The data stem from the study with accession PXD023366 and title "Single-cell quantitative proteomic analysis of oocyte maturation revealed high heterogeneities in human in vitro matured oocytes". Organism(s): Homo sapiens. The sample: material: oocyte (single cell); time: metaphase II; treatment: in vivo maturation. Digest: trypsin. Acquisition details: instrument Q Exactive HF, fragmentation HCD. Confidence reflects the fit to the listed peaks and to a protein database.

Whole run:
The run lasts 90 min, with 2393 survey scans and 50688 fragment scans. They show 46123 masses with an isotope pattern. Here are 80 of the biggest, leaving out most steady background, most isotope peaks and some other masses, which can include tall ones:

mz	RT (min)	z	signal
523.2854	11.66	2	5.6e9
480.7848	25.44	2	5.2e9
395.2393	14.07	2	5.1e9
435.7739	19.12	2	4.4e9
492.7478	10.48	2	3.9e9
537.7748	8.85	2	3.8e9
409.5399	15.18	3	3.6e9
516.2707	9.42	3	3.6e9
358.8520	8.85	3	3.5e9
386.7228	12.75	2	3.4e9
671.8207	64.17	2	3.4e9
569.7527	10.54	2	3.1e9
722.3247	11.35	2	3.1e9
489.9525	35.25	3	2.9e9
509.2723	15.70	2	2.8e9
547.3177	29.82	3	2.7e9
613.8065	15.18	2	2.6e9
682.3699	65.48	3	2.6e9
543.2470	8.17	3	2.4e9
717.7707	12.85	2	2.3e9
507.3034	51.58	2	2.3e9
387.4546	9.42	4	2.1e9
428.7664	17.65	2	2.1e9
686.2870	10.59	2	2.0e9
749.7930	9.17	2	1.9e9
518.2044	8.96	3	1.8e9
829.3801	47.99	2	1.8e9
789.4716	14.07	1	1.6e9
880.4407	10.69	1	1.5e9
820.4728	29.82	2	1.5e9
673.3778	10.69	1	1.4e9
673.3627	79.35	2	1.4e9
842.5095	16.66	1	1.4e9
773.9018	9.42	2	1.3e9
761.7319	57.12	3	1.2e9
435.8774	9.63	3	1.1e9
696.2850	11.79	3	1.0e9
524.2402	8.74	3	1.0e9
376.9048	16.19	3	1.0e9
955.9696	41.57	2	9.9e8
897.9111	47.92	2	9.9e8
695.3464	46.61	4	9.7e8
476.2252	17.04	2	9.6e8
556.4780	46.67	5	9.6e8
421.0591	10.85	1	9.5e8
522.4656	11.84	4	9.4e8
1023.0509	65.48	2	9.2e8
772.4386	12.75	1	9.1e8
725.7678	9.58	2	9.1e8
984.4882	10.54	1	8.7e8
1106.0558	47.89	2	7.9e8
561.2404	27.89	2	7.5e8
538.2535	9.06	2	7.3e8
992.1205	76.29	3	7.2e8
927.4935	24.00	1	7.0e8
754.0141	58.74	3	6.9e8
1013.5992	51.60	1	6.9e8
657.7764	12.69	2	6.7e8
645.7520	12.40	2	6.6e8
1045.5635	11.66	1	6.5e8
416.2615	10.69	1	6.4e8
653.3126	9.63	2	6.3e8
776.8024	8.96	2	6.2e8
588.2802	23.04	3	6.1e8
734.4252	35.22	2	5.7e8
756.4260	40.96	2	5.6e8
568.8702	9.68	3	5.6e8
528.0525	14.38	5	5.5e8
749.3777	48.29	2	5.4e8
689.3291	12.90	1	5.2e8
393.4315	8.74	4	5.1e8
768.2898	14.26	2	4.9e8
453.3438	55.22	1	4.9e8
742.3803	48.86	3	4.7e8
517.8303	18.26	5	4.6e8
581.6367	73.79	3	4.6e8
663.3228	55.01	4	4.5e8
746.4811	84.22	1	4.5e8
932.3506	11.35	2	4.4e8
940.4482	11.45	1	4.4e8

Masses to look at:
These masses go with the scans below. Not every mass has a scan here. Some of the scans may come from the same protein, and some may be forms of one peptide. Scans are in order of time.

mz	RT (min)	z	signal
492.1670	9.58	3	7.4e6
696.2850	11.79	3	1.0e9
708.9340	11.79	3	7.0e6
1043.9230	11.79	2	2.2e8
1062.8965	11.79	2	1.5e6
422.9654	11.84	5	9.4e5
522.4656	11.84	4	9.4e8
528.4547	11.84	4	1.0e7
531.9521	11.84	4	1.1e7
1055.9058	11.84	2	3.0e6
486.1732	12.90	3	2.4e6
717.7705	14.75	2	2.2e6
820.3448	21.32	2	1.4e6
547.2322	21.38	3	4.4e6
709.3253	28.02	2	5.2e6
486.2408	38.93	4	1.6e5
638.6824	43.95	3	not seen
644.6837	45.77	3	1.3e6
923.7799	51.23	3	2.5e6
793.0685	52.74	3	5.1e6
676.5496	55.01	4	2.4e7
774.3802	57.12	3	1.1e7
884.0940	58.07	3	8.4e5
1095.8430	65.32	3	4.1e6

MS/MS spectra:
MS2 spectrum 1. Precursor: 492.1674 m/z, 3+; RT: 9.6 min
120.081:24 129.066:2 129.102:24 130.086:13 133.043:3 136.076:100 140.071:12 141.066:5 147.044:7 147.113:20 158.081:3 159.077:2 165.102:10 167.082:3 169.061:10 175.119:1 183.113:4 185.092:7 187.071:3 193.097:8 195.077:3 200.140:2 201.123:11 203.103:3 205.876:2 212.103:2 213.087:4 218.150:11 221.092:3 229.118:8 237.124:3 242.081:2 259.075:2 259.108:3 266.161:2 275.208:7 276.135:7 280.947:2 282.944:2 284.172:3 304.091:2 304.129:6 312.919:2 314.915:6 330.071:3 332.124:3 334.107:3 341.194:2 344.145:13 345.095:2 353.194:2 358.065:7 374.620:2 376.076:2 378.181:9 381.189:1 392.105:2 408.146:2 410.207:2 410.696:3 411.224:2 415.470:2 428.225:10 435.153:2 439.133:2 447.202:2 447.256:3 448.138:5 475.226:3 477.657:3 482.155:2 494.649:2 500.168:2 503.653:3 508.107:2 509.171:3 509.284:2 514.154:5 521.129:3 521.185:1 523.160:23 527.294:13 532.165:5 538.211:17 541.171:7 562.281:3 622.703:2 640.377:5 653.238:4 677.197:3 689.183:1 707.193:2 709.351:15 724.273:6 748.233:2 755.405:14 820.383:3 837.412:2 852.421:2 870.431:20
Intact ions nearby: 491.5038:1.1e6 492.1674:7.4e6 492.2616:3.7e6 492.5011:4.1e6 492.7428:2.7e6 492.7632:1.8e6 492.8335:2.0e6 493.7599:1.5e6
Interpreted peaks:
y1 +K: 147.113
y2 +A: 218.150
y3 +C(cam): 378.181
y4 +C(cam): 538.211
y5 +D(al): 677.197
y6 +A: 748.233
y6²⁺: 374.620
y7²⁺ +M(ox): 448.138
y9²⁺ +GE: 541.171
y10²⁺ +Y: 622.703
y10³⁺: 415.470
y1-H2O: 129.102
y1-NH3: 130.086
y2-H2O: 200.140
y2-NH3: 201.123
y4-NH3: 521.185
y7-H2O²⁺: 439.133
y8-H2O²⁺: 503.653
y9-CH4SO²⁺: 509.171
y9-H2O²⁺: 532.165
b2-H2O: 213.087
a2: 203.103
int(GEM(ox)): 334.107
int(M(ox)AD(al)): 358.065
int(C(cam)C(cam)A): 392.105
Imm-C(cam): 133.043
Imm-Y: 136.076
Best hit: ETYGEM(ox)ADC(cam)C(cam)AK and an aluminium ion in place of three protons (+23.958 Da), position not fixed by the fragments, probability 90%
Source protein: Albumin (ALB, P02768)

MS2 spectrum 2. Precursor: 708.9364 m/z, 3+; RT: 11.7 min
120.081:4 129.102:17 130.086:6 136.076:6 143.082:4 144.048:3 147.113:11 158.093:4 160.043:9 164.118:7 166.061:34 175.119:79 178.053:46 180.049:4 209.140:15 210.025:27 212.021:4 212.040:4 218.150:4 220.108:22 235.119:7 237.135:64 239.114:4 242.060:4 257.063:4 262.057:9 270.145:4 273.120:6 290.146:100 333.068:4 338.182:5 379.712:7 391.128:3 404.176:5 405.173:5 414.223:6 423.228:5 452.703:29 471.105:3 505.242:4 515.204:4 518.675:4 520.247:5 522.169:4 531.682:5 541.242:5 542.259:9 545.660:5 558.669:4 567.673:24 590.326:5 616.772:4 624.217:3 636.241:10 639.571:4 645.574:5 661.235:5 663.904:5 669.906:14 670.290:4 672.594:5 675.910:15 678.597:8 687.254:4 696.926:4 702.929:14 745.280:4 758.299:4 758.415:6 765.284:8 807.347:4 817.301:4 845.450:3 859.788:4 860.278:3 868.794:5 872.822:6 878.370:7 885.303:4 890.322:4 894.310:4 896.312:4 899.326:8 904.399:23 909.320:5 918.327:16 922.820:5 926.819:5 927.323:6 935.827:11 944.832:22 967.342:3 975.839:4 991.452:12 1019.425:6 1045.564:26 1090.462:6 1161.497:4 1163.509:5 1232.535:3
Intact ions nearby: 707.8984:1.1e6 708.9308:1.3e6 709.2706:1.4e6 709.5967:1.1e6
Interpreted peaks:
y1 +R: 175.119
y2 +D: 290.146
y3 +D: 405.173
y5 +C(cam)A: 636.241
y6 +E: 765.284
y7 +L: 878.370
y8 +L: 991.452
y10 +GD: 1163.509
y14²⁺: 894.310
y15²⁺ +T: 944.832
y16³⁺ +H: 675.910
b2 +VH: 237.135
b3 +T: 338.182
b9²⁺: 567.673
b10²⁺ +L: 624.217
b12²⁺ +LE: 745.280
b15²⁺ +C(cam)AD: 918.327
b16²⁺ +D: 975.839
y1-NH3: 158.093
y2-NH3: 273.120
y14-H2O²⁺: 885.303
y15-H2O²⁺: 935.827
b9-H2O²⁺: 558.669
b15-H2O²⁺: 909.320
a2: 209.140
p-H2O³⁺: 702.929
int(HT): 239.114
Best hit: VHTEC(cam)C(cam)HGDLLEC(cam)ADDR with a potassium ion in place of a proton (+37.956 Da); the site is not settled, probability 90%
Source protein: Albumin (ALB, P02768)

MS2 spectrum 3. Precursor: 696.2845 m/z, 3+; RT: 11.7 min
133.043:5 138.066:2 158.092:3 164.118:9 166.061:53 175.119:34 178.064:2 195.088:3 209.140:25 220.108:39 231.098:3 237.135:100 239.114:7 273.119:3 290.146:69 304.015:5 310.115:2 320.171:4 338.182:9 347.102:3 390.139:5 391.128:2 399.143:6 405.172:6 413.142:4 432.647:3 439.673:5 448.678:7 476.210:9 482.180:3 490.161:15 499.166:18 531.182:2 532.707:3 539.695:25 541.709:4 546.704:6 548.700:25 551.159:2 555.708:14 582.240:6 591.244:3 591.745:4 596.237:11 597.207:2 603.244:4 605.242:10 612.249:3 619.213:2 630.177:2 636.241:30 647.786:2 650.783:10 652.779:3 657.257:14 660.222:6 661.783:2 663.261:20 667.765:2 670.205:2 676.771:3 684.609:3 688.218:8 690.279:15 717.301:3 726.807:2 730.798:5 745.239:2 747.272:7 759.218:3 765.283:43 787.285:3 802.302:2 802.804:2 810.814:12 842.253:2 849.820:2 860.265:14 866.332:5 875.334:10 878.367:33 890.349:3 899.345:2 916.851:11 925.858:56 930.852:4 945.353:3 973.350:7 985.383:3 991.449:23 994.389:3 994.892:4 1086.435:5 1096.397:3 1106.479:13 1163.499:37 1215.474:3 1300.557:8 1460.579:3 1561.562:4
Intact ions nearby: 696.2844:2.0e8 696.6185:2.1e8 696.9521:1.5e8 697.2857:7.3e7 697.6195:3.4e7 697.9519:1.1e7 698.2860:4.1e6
Compared with scan 2, the neutral mass is about 37.96 Da lighter. Recurring here: scan 2's y1, y2, y3, y5, y6, y7, y8 and y10. Moved by the same mass, divided by the ion's charge: scan 2's b9²⁺ to 548.700, b10²⁺ to 605.242, b15²⁺ to 899.345, y14²⁺ to 875.334, y15²⁺ to 925.858.
Interpreted peaks:
y1 +R: 175.119
y2 +D: 290.146
y3 +D: 405.172
y4 +A: 476.210
y5 +C(cam): 636.241
y6 +E: 765.283
y7 +L: 878.367
y8 +L: 991.449
y9 +D: 1106.479
y10 +G: 1163.499
y11 +H: 1300.557
y11²⁺: 650.783
y12 +C(cam): 1460.579
y12²⁺: 730.798
y13²⁺ +C(cam): 810.814
y14²⁺ +E: 875.334
y15²⁺ +T: 925.858
y16²⁺ +H: 994.389
y16³⁺: 663.261
b2 +VH: 237.135
b3 +T: 338.182
b6 +EC(cam)C(cam): 787.285
b9 +HGD: 1096.397
b9²⁺: 548.700
b10²⁺ +L: 605.242
b11²⁺ +L: 661.783
b15²⁺: 899.345
y1-NH3: 158.092
y2-NH3: 273.119
y5-NH3: 619.213
y6-H2O: 747.272
y13-NH3²⁺: 802.302
y14-H2O²⁺: 866.332
y15-H2O²⁺: 916.851
y16-H2O²⁺: 985.383
b3-H2O: 320.171
b8-H2O²⁺: 482.180
b9-H2O²⁺: 539.695
b10-H2O²⁺: 596.237
b11-H2O²⁺: 652.779
b12-H2O²⁺: 717.301
b15-H2O²⁺: 890.349
a2: 209.140
p-H2O³⁺: 690.279
int(HG): 195.088
int(TE): 231.098
int(HT): 239.114
int(HGD): 310.115
int(C(cam)AD): 347.102
int(TEC(cam)): 391.128
int(TEC(cam)C(cam)): 551.159
Imm-C(cam): 133.043
y13-NH3²⁺ isotope: 802.804
y16²⁺ isotope: 994.892
Best hit: VHTEC(cam)C(cam)HGDLLEC(cam)ADDR, probability 99%
Source protein: Albumin (ALB, P02768)

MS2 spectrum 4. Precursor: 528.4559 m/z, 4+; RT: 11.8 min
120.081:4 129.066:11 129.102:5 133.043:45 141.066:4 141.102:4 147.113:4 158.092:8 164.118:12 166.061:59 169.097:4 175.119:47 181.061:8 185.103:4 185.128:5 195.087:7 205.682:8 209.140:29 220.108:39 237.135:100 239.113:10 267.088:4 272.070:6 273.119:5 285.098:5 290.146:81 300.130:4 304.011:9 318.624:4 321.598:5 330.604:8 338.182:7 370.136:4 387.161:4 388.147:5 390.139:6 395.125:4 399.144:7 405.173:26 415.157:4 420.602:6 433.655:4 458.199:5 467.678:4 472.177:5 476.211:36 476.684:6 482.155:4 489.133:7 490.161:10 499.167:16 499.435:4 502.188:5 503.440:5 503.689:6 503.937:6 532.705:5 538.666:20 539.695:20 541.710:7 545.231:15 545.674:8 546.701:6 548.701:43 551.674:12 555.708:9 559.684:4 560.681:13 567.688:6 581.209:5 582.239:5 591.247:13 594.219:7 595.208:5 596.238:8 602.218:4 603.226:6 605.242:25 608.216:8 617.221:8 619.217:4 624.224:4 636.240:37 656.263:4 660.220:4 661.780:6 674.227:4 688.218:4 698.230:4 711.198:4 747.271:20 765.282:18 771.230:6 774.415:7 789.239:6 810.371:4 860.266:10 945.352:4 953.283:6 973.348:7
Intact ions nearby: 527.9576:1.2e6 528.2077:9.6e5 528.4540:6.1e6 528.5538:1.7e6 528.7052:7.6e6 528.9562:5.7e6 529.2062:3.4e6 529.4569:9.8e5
Compared with scan 3, this peptide measures about 23.96 Da heavier. Recurring here: that scan's b9²⁺, b10²⁺, b11²⁺, y1, y2, y3, y4 and y5. Moved by the same mass: scan 3's y6 to 789.239.
Interpreted peaks:
y1 +R: 175.119
y2 +D: 290.146
y3 +D: 405.173
y4 +A: 476.211
y5 +C(cam): 636.240
y5²⁺: 318.624
y6 +E(al): 789.239
y6²⁺: 395.125
y16⁴⁺: 503.689
b2 +VH: 237.135
b3 +T: 338.182
b9²⁺: 548.701
b10²⁺ +L: 605.242
b11²⁺ +L: 661.780
y1-NH3: 158.092
y2-NH3: 273.119
y3-H2O: 387.161
y3-NH3: 388.147
y4-H2O: 458.199
y5-NH3: 619.217
y6-H2O: 771.230
b9-H2O²⁺: 539.695
b10-H2O²⁺: 596.238
a2: 209.140
int(HG): 195.087
int(HT): 239.113
Imm-C(cam): 133.043
y16⁴⁺ isotope: 503.937
Best hit: VHTEC(cam)C(cam)HGDLLEC(cam)ADDR with an aluminium ion in place of three protons (+23.958 Da) (unlocalised), probability 90%
Source protein: Albumin (ALB, P02768)

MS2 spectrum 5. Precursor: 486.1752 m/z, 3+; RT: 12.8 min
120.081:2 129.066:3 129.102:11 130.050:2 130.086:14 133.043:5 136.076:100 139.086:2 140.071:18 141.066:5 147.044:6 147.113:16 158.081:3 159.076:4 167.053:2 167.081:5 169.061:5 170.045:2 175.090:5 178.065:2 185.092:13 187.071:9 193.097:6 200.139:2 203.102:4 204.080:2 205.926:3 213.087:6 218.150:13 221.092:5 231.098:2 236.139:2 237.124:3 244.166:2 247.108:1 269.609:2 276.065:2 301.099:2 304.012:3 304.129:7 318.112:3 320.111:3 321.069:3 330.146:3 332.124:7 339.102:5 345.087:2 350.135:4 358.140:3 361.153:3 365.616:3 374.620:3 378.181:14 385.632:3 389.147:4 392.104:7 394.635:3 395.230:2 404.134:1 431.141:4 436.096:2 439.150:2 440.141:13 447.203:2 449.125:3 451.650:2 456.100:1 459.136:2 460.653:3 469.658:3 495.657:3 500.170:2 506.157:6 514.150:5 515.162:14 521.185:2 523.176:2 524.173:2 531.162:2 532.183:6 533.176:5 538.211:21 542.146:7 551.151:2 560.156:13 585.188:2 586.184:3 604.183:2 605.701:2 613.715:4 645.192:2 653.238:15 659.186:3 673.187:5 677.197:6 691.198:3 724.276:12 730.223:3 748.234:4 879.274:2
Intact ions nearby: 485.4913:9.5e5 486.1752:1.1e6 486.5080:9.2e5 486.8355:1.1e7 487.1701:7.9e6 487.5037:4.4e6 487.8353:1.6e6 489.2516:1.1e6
Against scan 1, the neutral mass is about 17.98 Da lighter. Recurring here: that scan's y1, y2, y3 and y4. Moved by the same mass, divided by the ion's charge: that scan's y9²⁺ to 532.183, y10²⁺ to 613.715.
Interpreted peaks:
y1 +K: 147.113
y2 +A: 218.150
y3 +C(cam): 378.181
y4 +C(cam): 538.211
y4²⁺: 269.609
y5 +D: 653.238
y6 +A: 724.276
y9²⁺ +GE(na)M: 532.183
y10²⁺ +Y: 613.715
b2 +ET: 231.098
y1-H2O: 129.102
y1-NH3: 130.086
y2-H2O: 200.139
y3-NH3: 361.153
y4-NH3: 521.185
y9-H2O²⁺: 523.176
b2-H2O: 213.087
a2: 203.102
int(AD-CO): 159.076
int(AD): 187.071
int(YG-CO): 193.097
int(YG): 221.092
int(DC(cam)): 276.065
int(MAD): 318.112
int(C(cam)C(cam)): 321.069
int(C(cam)C(cam)A): 392.104
int(DC(cam)C(cam)): 436.096
Imm-C(cam): 133.043
Imm-Y: 136.076
Best hit: ETYGEMADC(cam)C(cam)AK with a sodium ion in place of a proton (+21.982 Da); the site is not settled, probability 90%
Source protein: Albumin (ALB, P02768)

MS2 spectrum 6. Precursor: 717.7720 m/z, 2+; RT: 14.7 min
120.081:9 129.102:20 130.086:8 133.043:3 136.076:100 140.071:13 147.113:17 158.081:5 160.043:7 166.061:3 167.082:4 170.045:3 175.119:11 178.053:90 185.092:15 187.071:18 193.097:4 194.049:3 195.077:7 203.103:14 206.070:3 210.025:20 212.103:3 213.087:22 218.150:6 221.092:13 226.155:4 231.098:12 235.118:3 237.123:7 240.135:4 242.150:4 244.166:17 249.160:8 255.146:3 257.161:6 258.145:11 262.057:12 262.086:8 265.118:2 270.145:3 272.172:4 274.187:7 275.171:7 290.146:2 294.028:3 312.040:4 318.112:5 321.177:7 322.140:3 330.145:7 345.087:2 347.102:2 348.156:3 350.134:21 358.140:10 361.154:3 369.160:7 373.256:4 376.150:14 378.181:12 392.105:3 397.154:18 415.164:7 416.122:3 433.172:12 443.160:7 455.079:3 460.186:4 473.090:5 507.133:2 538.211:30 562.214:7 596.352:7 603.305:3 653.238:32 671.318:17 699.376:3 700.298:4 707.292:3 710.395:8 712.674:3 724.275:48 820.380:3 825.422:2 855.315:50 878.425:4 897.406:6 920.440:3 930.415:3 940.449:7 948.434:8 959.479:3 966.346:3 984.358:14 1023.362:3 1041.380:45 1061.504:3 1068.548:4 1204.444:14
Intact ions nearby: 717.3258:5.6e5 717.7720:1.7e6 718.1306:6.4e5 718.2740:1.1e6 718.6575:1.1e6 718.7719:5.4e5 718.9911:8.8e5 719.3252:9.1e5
Relative to scan 5, the neutral mass is about 21.97 Da lighter. The peaks in common include that scan's b2, y1, y2, y3, y4, y5 and y6.
Interpreted peaks:
y1 +K: 147.113
y2 +A: 218.150
y3 +C(cam): 378.181
y4 +C(cam): 538.211
y5 +D: 653.238
y6 +A: 724.275
y7 +M: 855.315
y8 +E: 984.358
y9 +G: 1041.380
y10 +Y: 1204.444
b2 +ET: 231.098
y1-H2O: 129.102
y1-NH3: 130.086
y3-NH3: 361.154
y8-H2O: 966.346
y9-H2O: 1023.362
b2-H2O: 213.087
b3-H2O: 376.150
b4-H2O: 433.172
b5-H2O: 562.214
a2: 203.103
int(GE): 187.071
int(YG-CO): 193.097
int(YG): 221.092
int(TY-CO): 237.123
int(TY): 265.118
int(GEM): 318.112
int(TYG): 322.140
int(ADC(cam)): 347.102
int(YGE): 350.134
int(C(cam)C(cam)A): 392.105
int(ADC(cam)C(cam)): 507.133
Imm-C(cam): 133.043
Imm-Y: 136.076
Best hit: ETYGEMADC(cam)C(cam)AK, probability 99%
Source protein: Albumin (ALB, P02768)

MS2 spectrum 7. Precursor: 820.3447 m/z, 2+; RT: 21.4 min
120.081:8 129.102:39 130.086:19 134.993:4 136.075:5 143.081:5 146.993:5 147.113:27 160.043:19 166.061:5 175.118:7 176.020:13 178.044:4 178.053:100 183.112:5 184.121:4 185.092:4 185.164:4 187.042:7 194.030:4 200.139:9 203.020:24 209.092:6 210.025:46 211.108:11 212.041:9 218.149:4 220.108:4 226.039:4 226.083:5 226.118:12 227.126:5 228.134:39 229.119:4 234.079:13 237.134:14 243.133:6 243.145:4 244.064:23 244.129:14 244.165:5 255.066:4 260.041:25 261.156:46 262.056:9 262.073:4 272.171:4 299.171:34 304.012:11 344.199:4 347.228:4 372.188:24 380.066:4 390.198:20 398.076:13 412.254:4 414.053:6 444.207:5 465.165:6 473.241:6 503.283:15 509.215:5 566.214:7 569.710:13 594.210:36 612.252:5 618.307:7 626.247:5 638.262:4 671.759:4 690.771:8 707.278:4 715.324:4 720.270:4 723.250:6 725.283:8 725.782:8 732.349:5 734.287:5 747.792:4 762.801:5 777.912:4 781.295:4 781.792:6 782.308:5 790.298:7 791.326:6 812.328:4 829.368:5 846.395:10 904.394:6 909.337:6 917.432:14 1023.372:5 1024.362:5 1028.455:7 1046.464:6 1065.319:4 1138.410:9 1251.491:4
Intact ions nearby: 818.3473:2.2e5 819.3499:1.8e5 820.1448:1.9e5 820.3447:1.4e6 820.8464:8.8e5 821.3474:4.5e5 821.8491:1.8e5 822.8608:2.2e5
Interpreted peaks:
y1 +K: 147.113
y2 +N: 261.156
y3 +E: 390.198
y4 +L: 503.283
y5 +D: 618.307
y6 +N: 732.349
y7 +N: 846.395
y8 +A: 917.432
b2 +VQ: 228.134
b3 +A: 299.171
b4 +L: 412.254
b5 +E(fe): 594.210
b6 +E: 723.250
y1-H2O: 129.102
y1-NH3: 130.086
y2-H2O: 243.145
y2-NH3: 244.129
y3-H2O: 372.188
y6-NH3: 715.324
y7-NH3: 829.368
y9-H2O: 1028.455
b2-NH3: 211.108
a2: 200.139
a5: 566.214
Best hit: VQALEEANNDLENK plus an iron(III) ion in place of three protons (+52.911 Da), site not determined, probability 90%
Source protein: Keratin, type I cytoskeletal 9 (KRT9, P35527) (or a close relative), a common contaminant

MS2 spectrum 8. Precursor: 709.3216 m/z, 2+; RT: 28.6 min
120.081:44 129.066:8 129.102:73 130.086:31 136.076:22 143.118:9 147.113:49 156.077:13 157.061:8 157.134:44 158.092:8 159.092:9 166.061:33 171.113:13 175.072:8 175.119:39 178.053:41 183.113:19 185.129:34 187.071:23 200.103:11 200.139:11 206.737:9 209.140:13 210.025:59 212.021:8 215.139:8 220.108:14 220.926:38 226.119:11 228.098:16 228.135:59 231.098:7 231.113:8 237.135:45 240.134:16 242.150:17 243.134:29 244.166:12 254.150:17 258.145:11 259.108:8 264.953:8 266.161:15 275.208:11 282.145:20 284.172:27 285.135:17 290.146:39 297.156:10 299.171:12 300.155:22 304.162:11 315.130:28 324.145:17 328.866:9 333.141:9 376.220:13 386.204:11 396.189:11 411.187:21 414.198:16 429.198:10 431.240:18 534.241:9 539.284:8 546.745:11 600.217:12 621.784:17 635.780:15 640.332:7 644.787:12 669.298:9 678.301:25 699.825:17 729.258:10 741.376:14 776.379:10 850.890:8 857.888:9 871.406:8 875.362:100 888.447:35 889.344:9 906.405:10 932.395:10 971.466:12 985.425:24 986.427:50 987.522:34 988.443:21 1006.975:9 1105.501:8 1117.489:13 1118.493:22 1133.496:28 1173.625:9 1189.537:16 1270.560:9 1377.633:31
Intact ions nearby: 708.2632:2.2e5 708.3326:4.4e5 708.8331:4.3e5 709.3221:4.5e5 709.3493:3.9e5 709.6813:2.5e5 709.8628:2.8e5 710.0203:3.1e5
Interpreted peaks:
y1 +K: 147.113
y4 +EEE: 534.241
y7 +PED: 875.362
y8 +L: 988.443
y9 +E: 1117.489
b2 +EG: 187.071
b3 +L: 300.155
b4 +E: 429.198
y1-H2O: 129.102
y1-NH3: 130.086
y2-H2O: 258.145
y11-NH3: 1270.560
b3-H2O: 282.145
b4-H2O: 411.187
y9 isotope: 1118.493
Best hit: EGLELPEDEEEK with an M+1 precursor, probability 80% or anything else, probability 20%
Source protein: Heat shock protein HSP 90-alpha (HSP90AA1, P07900) (or a close relative), if the peptide is right
Probable co-eluting peptide: SSASVVFTTYTQK (2+, m/z 709.86): b2 175.072, b4 333.141, y3 376.220, y4 539.284, y5 640.332, y6 741.376, y7 888.447

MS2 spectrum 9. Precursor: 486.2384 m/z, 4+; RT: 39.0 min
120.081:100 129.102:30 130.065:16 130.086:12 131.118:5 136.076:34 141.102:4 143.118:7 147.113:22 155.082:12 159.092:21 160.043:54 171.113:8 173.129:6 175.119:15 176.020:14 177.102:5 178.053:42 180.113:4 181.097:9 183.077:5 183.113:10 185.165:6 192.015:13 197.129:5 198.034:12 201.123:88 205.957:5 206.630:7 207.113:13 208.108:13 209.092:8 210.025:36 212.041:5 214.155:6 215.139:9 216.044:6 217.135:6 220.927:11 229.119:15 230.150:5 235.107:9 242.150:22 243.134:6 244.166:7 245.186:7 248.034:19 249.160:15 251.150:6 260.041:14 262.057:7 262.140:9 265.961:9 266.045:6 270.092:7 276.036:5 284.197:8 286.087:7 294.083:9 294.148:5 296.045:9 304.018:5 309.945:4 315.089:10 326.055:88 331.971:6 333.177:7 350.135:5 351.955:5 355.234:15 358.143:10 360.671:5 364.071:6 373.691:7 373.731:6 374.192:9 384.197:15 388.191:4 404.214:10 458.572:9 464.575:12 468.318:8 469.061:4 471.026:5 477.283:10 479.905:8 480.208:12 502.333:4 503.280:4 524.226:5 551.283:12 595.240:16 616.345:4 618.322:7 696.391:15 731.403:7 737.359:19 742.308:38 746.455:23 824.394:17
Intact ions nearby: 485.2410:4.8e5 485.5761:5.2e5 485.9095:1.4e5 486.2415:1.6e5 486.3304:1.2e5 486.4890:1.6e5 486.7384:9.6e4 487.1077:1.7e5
Interpreted peaks: none
Best hit: no reliable match

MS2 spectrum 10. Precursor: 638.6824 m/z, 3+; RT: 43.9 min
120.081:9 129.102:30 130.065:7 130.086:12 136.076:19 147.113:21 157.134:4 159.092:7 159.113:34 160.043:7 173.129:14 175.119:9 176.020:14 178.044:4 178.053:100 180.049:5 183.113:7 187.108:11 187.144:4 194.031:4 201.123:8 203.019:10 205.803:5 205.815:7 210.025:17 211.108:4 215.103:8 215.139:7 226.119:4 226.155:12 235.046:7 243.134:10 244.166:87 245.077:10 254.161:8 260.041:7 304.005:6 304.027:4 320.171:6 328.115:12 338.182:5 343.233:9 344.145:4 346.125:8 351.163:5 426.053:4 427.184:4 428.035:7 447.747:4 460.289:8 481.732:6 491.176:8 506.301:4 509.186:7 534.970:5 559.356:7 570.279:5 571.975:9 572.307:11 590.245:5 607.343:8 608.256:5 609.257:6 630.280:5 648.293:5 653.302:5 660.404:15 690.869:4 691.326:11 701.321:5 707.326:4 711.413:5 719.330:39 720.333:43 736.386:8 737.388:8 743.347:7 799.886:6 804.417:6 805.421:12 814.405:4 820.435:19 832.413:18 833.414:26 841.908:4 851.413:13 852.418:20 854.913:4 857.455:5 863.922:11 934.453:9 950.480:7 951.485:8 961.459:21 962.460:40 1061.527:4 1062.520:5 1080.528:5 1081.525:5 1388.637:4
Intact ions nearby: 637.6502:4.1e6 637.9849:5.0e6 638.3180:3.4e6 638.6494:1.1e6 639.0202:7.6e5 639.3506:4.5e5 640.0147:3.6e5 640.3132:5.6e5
Interpreted peaks:
y1 +R: 175.119
y4 +ATL: 460.289
y5 +V: 559.356
y6 +T: 660.404
y7 +C(cam): 820.435
y12²⁺: 690.869
y15²⁺ +HT(-h2o)L: 857.455
y15³⁺: 571.975
b2 +SL: 201.123
b3 +H: 338.182
b2-H2O: 183.113
b3-H2O: 320.171
a2: 173.129
Imm-F: 120.081
y15³⁺ isotope: 572.307
Best hit: SLHT(-h2o)LFGDKLC(cam)TVATLR, probability 35% or anything else, probability 65%
Source protein: Albumin (ALB, P02768), if the peptide is right

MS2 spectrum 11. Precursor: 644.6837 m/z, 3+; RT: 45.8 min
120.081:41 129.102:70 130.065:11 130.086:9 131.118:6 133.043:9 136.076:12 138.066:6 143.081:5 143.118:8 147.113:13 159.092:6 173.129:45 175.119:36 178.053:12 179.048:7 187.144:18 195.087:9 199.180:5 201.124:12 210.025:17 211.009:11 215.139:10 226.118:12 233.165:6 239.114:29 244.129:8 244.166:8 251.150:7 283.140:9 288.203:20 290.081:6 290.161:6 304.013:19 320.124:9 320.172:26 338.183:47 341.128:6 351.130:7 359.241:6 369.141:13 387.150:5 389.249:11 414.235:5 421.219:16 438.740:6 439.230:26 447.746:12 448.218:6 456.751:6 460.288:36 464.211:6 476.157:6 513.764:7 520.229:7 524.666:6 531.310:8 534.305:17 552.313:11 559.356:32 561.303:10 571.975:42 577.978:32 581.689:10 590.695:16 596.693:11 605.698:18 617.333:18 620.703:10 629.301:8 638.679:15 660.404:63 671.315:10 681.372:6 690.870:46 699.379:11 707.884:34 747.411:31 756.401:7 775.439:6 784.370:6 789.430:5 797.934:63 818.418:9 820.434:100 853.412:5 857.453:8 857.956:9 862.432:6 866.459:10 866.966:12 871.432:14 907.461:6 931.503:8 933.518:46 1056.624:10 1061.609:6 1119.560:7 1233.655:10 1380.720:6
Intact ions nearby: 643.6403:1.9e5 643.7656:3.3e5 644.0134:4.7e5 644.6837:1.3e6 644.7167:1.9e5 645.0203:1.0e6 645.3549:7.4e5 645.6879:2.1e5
Interpreted peaks:
y1 +R: 175.119
y2 +L: 288.203
y3 +T: 389.249
y4 +A: 460.288
y5 +V: 559.356
y6 +T: 660.404
y7 +C(cam): 820.434
y8 +L: 933.518
y9 +K: 1061.609
y9²⁺: 531.310
y11 +GD: 1233.655
y11²⁺: 617.333
y12 +F: 1380.720
y12²⁺: 690.870
y13²⁺ +L: 747.411
y14²⁺ +T: 797.934
y15²⁺ +H: 866.459
y15³⁺: 577.978
b2 +SL: 201.124
b3 +H: 338.183
b4 +T: 439.230
b5 +L: 552.313
b6 +F: 699.379
b7 +G: 756.401
b8 +D: 871.432
y15-H2O²⁺: 857.453
y15-NH3²⁺: 857.956
b3-H2O: 320.172
b4-H2O: 421.219
b5-H2O: 534.305
b6-H2O: 681.372
b8-H2O: 853.412
a2: 173.129
p-H2O³⁺: 638.679
int(TL-CO): 187.144
int(TL): 215.139
int(HT): 239.114
int(DK): 244.129
int(LH): 251.150
int(FGD): 320.124
int(GDKL): 414.235
int(FGDK): 448.218
Imm-F: 120.081
Imm-C(cam): 133.043
y15²⁺ isotope: 866.966
Best hit: SLHTLFGDKLC(cam)TVATLR, probability 99%
Source protein: Albumin (ALB, P02768)

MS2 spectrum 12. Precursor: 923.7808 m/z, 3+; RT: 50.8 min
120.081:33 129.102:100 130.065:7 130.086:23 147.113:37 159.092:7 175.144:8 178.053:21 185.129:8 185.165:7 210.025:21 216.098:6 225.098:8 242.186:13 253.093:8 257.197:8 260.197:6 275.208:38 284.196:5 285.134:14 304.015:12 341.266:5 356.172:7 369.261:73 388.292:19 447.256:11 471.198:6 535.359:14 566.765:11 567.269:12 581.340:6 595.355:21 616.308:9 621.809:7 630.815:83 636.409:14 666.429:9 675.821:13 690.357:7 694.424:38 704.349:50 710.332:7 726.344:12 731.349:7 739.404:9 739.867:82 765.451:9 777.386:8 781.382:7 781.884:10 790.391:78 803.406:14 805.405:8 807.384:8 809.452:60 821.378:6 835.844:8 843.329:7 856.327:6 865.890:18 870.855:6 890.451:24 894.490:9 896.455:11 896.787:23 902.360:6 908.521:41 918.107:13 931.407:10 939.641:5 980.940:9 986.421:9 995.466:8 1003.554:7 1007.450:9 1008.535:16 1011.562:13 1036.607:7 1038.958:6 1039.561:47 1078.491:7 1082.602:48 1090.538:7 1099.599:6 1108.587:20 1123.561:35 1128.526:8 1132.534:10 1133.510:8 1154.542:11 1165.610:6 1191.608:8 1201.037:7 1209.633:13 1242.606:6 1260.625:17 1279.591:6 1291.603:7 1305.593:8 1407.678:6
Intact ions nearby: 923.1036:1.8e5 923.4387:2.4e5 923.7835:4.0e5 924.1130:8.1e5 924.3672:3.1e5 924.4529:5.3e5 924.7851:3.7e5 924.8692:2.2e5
Interpreted peaks:
y1 +K: 147.113
y2 +K: 275.208
y3 +L: 388.292
y4 +F: 535.359
y5 +T: 636.409
y6 +E: 765.451
y7 +E: 894.490
y8 +N: 1008.535
y9 +D: 1123.561
y10 +H: 1260.625
y10²⁺: 630.815
y11 +F: 1407.678
y11²⁺: 704.349
y12²⁺ +A: 739.867
y13²⁺ +T: 790.391
y14²⁺ +C(triox): 865.890
y15²⁺ +M: 931.407
y16²⁺ +V: 980.940
y20²⁺: 1201.037
b3 +LVR: 369.261
b5 +PE: 595.355
b6 +V: 694.424
b7 +D: 809.452
b8 +V: 908.521
b9 +M: 1039.561
b11 +C(triox)T: 1291.603
y1-H2O: 129.102
y1-NH3: 130.086
y2-H2O: 257.197
y10-H2O: 1242.606
y10-H2O²⁺: 621.809
y12-NH3²⁺: 731.349
y13-H2O²⁺: 781.382
y13-NH3²⁺: 781.884
a2: 185.165
a3: 341.266
a6: 666.429
a9: 1011.562
p-NH3³⁺: 918.107
int(HD-CO): 225.098
int(LK): 242.186
int(HD): 253.093
int(FH): 285.134
int(AFH): 356.172
int(AFHD): 471.198
Imm-F: 120.081
Best hit: LVRPEVDVMC(triox)TAFHDNEETFLKK, probability 90%
Source protein: Albumin (ALB, P02768)

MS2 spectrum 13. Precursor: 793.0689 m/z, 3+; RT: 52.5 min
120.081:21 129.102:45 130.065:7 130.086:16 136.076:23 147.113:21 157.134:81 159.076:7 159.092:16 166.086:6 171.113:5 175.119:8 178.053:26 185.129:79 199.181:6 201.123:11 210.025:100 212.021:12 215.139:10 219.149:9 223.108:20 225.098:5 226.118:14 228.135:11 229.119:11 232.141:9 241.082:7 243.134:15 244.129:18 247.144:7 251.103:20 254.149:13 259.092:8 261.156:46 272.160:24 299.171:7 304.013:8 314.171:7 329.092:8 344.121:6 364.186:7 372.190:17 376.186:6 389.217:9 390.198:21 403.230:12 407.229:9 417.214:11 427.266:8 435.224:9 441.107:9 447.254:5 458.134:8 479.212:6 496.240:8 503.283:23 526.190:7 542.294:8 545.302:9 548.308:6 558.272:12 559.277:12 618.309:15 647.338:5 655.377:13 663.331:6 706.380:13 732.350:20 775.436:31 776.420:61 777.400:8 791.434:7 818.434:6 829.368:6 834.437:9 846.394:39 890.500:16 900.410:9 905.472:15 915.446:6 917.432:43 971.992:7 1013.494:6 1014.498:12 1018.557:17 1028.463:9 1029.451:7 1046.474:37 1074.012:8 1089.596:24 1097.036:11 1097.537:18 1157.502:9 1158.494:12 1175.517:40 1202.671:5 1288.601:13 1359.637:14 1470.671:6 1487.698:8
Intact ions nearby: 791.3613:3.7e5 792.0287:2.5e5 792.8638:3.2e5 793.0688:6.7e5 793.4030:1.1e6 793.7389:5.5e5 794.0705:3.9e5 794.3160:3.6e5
Relative to scan 7, this peptide measures about 737.51 Da heavier. Shared peaks include scan 7's y1, y2, y3, y4, y5, y6, y7 and y8.
Interpreted peaks:
y1 +K: 147.113
y2 +N: 261.156
y3 +E: 390.198
y4 +L: 503.283
y5 +D: 618.309
y6 +N: 732.350
y7 +N: 846.394
y8 +A: 917.432
y9 +E: 1046.474
y10 +E: 1175.517
y11 +L: 1288.601
y12 +A: 1359.637
y13 +Q: 1487.698
y16²⁺ +DKV: 915.446
y17²⁺ +L: 971.992
y19²⁺ +SY: 1097.036
b2 +LA: 185.129
b3 +S: 272.160
b4 +Y: 435.224
b5 +L: 548.308
b6 +D: 663.331
b7 +K: 791.434
b8 +V: 890.500
b9 +Q: 1018.557
b10 +A: 1089.596
b10²⁺: 545.302
b11 +L: 1202.671
y1-H2O: 129.102
y1-NH3: 130.086
y2-NH3: 244.129
y3-H2O: 372.190
y7-NH3: 829.368
y8-NH3: 900.410
y9-H2O: 1028.463
y9-NH3: 1029.451
y10-H2O: 1157.502
y10-NH3: 1158.494
y13-NH3: 1470.671
b3-H2O: 254.149
b4-H2O: 417.214
a2: 157.134
a4: 407.229
int(AS): 159.076
int(LD-CO): 201.123
int(LE-CO): 215.139
int(SY-CO): 223.108
int(VQ): 228.135
int(LD): 229.119
int(EE-H2O): 241.082
int(LE): 243.134
int(SY): 251.103
int(EE): 259.092
int(VQA): 299.171
int(ALE): 314.171
int(NND): 344.121
int(SYL): 364.186
int(KVQA): 427.266
int(SYLD): 479.212
Imm-Y: 136.076
y19²⁺ isotope: 1097.537
Best hit: LASYLDKVQALEEANNDLENK, probability 99%
Source protein: Keratin, type I cytoskeletal 9 (KRT9, P35527) (or a close relative), a common contaminant

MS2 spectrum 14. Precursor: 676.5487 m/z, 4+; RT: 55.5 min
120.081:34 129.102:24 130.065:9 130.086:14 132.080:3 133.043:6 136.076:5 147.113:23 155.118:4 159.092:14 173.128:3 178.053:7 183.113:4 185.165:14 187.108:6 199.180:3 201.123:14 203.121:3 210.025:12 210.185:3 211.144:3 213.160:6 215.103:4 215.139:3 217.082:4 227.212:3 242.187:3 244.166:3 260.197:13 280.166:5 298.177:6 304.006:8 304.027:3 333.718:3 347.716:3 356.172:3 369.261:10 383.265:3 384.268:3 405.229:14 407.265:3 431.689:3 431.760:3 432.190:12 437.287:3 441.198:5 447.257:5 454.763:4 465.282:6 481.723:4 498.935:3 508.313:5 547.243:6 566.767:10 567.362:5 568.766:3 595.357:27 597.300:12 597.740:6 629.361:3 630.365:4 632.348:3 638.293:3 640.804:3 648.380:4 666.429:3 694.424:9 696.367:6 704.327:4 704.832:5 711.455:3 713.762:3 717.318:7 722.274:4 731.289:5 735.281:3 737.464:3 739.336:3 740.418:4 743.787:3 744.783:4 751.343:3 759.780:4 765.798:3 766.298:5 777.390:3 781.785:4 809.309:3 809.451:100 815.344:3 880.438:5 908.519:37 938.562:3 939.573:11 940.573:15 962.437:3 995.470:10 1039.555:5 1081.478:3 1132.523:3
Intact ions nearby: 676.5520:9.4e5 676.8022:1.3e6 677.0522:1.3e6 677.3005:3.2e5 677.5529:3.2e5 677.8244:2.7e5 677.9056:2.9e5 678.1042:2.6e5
Interpreted peaks: none
Best hit: not identified

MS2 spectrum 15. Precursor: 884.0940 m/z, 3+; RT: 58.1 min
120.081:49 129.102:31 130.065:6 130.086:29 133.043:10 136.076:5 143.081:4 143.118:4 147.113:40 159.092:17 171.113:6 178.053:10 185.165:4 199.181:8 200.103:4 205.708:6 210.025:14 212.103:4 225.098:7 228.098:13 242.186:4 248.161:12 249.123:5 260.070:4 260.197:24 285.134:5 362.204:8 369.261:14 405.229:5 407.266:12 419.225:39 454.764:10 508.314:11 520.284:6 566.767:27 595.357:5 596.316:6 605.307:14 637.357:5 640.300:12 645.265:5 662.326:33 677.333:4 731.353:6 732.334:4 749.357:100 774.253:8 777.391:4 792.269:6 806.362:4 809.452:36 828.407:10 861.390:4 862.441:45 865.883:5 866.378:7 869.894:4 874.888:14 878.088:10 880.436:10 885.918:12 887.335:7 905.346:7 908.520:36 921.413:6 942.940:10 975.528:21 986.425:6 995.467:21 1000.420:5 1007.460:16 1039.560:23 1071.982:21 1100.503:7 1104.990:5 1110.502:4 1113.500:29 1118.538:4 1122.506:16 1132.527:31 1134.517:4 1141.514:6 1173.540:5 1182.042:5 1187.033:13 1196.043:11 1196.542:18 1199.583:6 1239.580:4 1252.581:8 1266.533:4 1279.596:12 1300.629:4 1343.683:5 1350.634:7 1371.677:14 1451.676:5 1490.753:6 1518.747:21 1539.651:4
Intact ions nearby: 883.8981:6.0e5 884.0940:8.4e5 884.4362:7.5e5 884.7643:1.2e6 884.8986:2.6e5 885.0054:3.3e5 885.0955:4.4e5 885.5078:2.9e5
Compared with scan 12, this peptide measures about 119.06 Da lighter. Recurring here: that scan's b3, b5, b7, b8, b9 and y1. Moved by the same mass, divided by the ion's charge: that scan's y14²⁺ to 806.362 (y13²⁺ here), y16²⁺ to 921.413 (y15²⁺ here), y20²⁺ to 1141.514 (y19²⁺ here).
Interpreted peaks:
y1 +K: 147.113
y2 +L: 260.197
y3 +F: 407.266
y4 +T: 508.314
y5 +E: 637.357
y7 +NE: 880.436
y8 +D: 995.467
y9 +H: 1132.527
y9²⁺: 566.767
y10 +F: 1279.596
y10²⁺: 640.300
y11 +A: 1350.634
y12 +T: 1451.676
y13²⁺ +C(cam): 806.362
y15²⁺ +VM: 921.413
y19²⁺: 1141.514
b3 +LVR: 369.261
b5 +PE: 595.357
b7 +VD: 809.452
b7²⁺: 405.229
b8 +V: 908.520
b8²⁺: 454.764
b9 +M: 1039.560
b9²⁺: 520.284
b10 +C(cam): 1199.583
b11 +T: 1300.629
b12 +A: 1371.677
b13 +F: 1518.747
b14²⁺ +H: 828.407
b15²⁺ +D: 885.918
b16²⁺ +N: 942.940
b17²⁺ +E: 1007.460
b18²⁺ +E: 1071.982
b19²⁺ +T: 1122.506
b20²⁺ +F: 1196.043
b21²⁺ +L: 1252.581
y1-H2O: 129.102
y1-NH3: 130.086
y2-H2O: 242.186
b12-H2O²⁺: 677.333
b19-H2O²⁺: 1113.500
b20-H2O²⁺: 1187.033
a2: 185.165
a12: 1343.683
a13: 1490.753
p-H2O³⁺: 878.088
int(TF): 249.123
int(FH): 285.134
Imm-F: 120.081
Imm-C(cam): 133.043
b20²⁺ isotope: 1196.542
Best hit: LVRPEVDVMC(cam)TAFHDNEETFLK, probability 99%
Source protein: Albumin (ALB, P02768)

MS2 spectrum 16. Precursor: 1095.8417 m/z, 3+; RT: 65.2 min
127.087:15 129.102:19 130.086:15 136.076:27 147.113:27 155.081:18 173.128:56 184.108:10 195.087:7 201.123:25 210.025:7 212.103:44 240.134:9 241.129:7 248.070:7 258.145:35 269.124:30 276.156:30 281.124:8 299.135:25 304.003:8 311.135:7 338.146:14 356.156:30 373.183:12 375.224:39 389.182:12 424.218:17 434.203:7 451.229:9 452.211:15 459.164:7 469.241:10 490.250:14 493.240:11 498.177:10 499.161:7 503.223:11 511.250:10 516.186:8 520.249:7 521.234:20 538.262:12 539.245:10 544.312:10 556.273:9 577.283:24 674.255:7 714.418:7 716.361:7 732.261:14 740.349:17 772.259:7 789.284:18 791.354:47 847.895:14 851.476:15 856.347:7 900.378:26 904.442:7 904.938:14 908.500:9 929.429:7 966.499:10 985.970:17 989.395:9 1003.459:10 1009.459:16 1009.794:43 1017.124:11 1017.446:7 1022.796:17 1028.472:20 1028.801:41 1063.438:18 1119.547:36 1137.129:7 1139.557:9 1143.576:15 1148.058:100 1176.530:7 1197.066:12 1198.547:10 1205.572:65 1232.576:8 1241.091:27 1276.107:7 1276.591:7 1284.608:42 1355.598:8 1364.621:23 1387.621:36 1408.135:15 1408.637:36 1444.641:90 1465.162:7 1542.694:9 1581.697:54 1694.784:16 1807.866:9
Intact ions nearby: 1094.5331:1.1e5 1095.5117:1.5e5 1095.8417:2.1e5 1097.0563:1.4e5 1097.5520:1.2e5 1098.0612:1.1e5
Interpreted peaks: none
Best hit: no confident match

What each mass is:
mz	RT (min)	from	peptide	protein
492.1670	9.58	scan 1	ETYGEM(ox)ADC(cam)C(cam)AK + an aluminium ion in place of three protons (+23.958 Da) (site open)	ALB
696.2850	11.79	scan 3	VHTEC(cam)C(cam)HGDLLEC(cam)ADDR	ALB
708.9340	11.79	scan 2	VHTEC(cam)C(cam)HGDLLEC(cam)ADDR with a potassium ion in place of a proton (+37.956 Da) (unlocalised)	ALB
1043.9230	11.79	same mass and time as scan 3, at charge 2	VHTEC(cam)C(cam)HGDLLEC(cam)ADDR	ALB
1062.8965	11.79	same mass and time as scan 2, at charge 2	VHTEC(cam)C(cam)HGDLLEC(cam)ADDR + a potassium ion in place of a proton (+37.956 Da) (site open)	ALB
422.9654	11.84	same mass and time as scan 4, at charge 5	VHTEC(cam)C(cam)HGDLLEC(cam)ADDR with an aluminium ion in place of three protons (+23.958 Da); the site is not settled	ALB
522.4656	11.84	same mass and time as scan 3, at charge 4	VHTEC(cam)C(cam)HGDLLEC(cam)ADDR	ALB
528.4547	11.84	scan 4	VHTEC(cam)C(cam)HGDLLEC(cam)ADDR, carrying an aluminium ion in place of three protons (+23.958 Da) at an undetermined site	ALB
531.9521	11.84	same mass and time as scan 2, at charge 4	VHTEC(cam)C(cam)HGDLLEC(cam)ADDR with a potassium ion in place of a proton (+37.956 Da); the site is not settled	ALB
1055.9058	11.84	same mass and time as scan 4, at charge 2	VHTEC(cam)C(cam)HGDLLEC(cam)ADDR, carrying an aluminium ion in place of three protons (+23.958 Da) at an undetermined site	ALB
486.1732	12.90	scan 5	ETYGEMADC(cam)C(cam)AK with a sodium ion in place of a proton (+21.982 Da) (unlocalised)	ALB
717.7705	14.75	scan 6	ETYGEMADC(cam)C(cam)AK	ALB
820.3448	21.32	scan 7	VQALEEANNDLENK with an iron(III) ion in place of three protons (+52.911 Da); the site is not settled	KRT9 (or a close relative), a contaminant
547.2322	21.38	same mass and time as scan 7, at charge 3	VQALEEANNDLENK plus an iron(III) ion in place of three protons (+52.911 Da), site not determined	KRT9 (or a close relative), a contaminant
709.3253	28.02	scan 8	EGLELPEDEEEK with an M+1 precursor (uncertain)	HSP90AA1 (or a close relative), if the peptide is right
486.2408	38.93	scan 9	unknown	-
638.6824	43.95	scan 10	SLHT(-h2o)LFGDKLC(cam)TVATLR (only a guess)	ALB, if the peptide is right
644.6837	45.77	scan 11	SLHTLFGDKLC(cam)TVATLR	ALB
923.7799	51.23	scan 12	LVRPEVDVMC(triox)TAFHDNEETFLKK	ALB
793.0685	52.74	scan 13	LASYLDKVQALEEANNDLENK	KRT9 (or a close relative), a contaminant
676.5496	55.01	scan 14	unknown	-
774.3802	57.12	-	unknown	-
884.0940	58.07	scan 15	LVRPEVDVMC(cam)TAFHDNEETFLK	ALB
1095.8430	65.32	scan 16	unknown	-

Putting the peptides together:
- Scans 1, 2, 3, 4, 5, 6, 11, 12 and 15: 5 peptides of Albumin (ALB, P02768). These scans cover residues 89-117, 139-161 and 265-281 of its 609 residues. Scan 10 may belong here too.
- Scans 7 and 13: 2 peptides of Keratin, type I cytoskeletal 9 (KRT9, P35527), a common contaminant. These scans cover residues 164-184 of its 623 residues.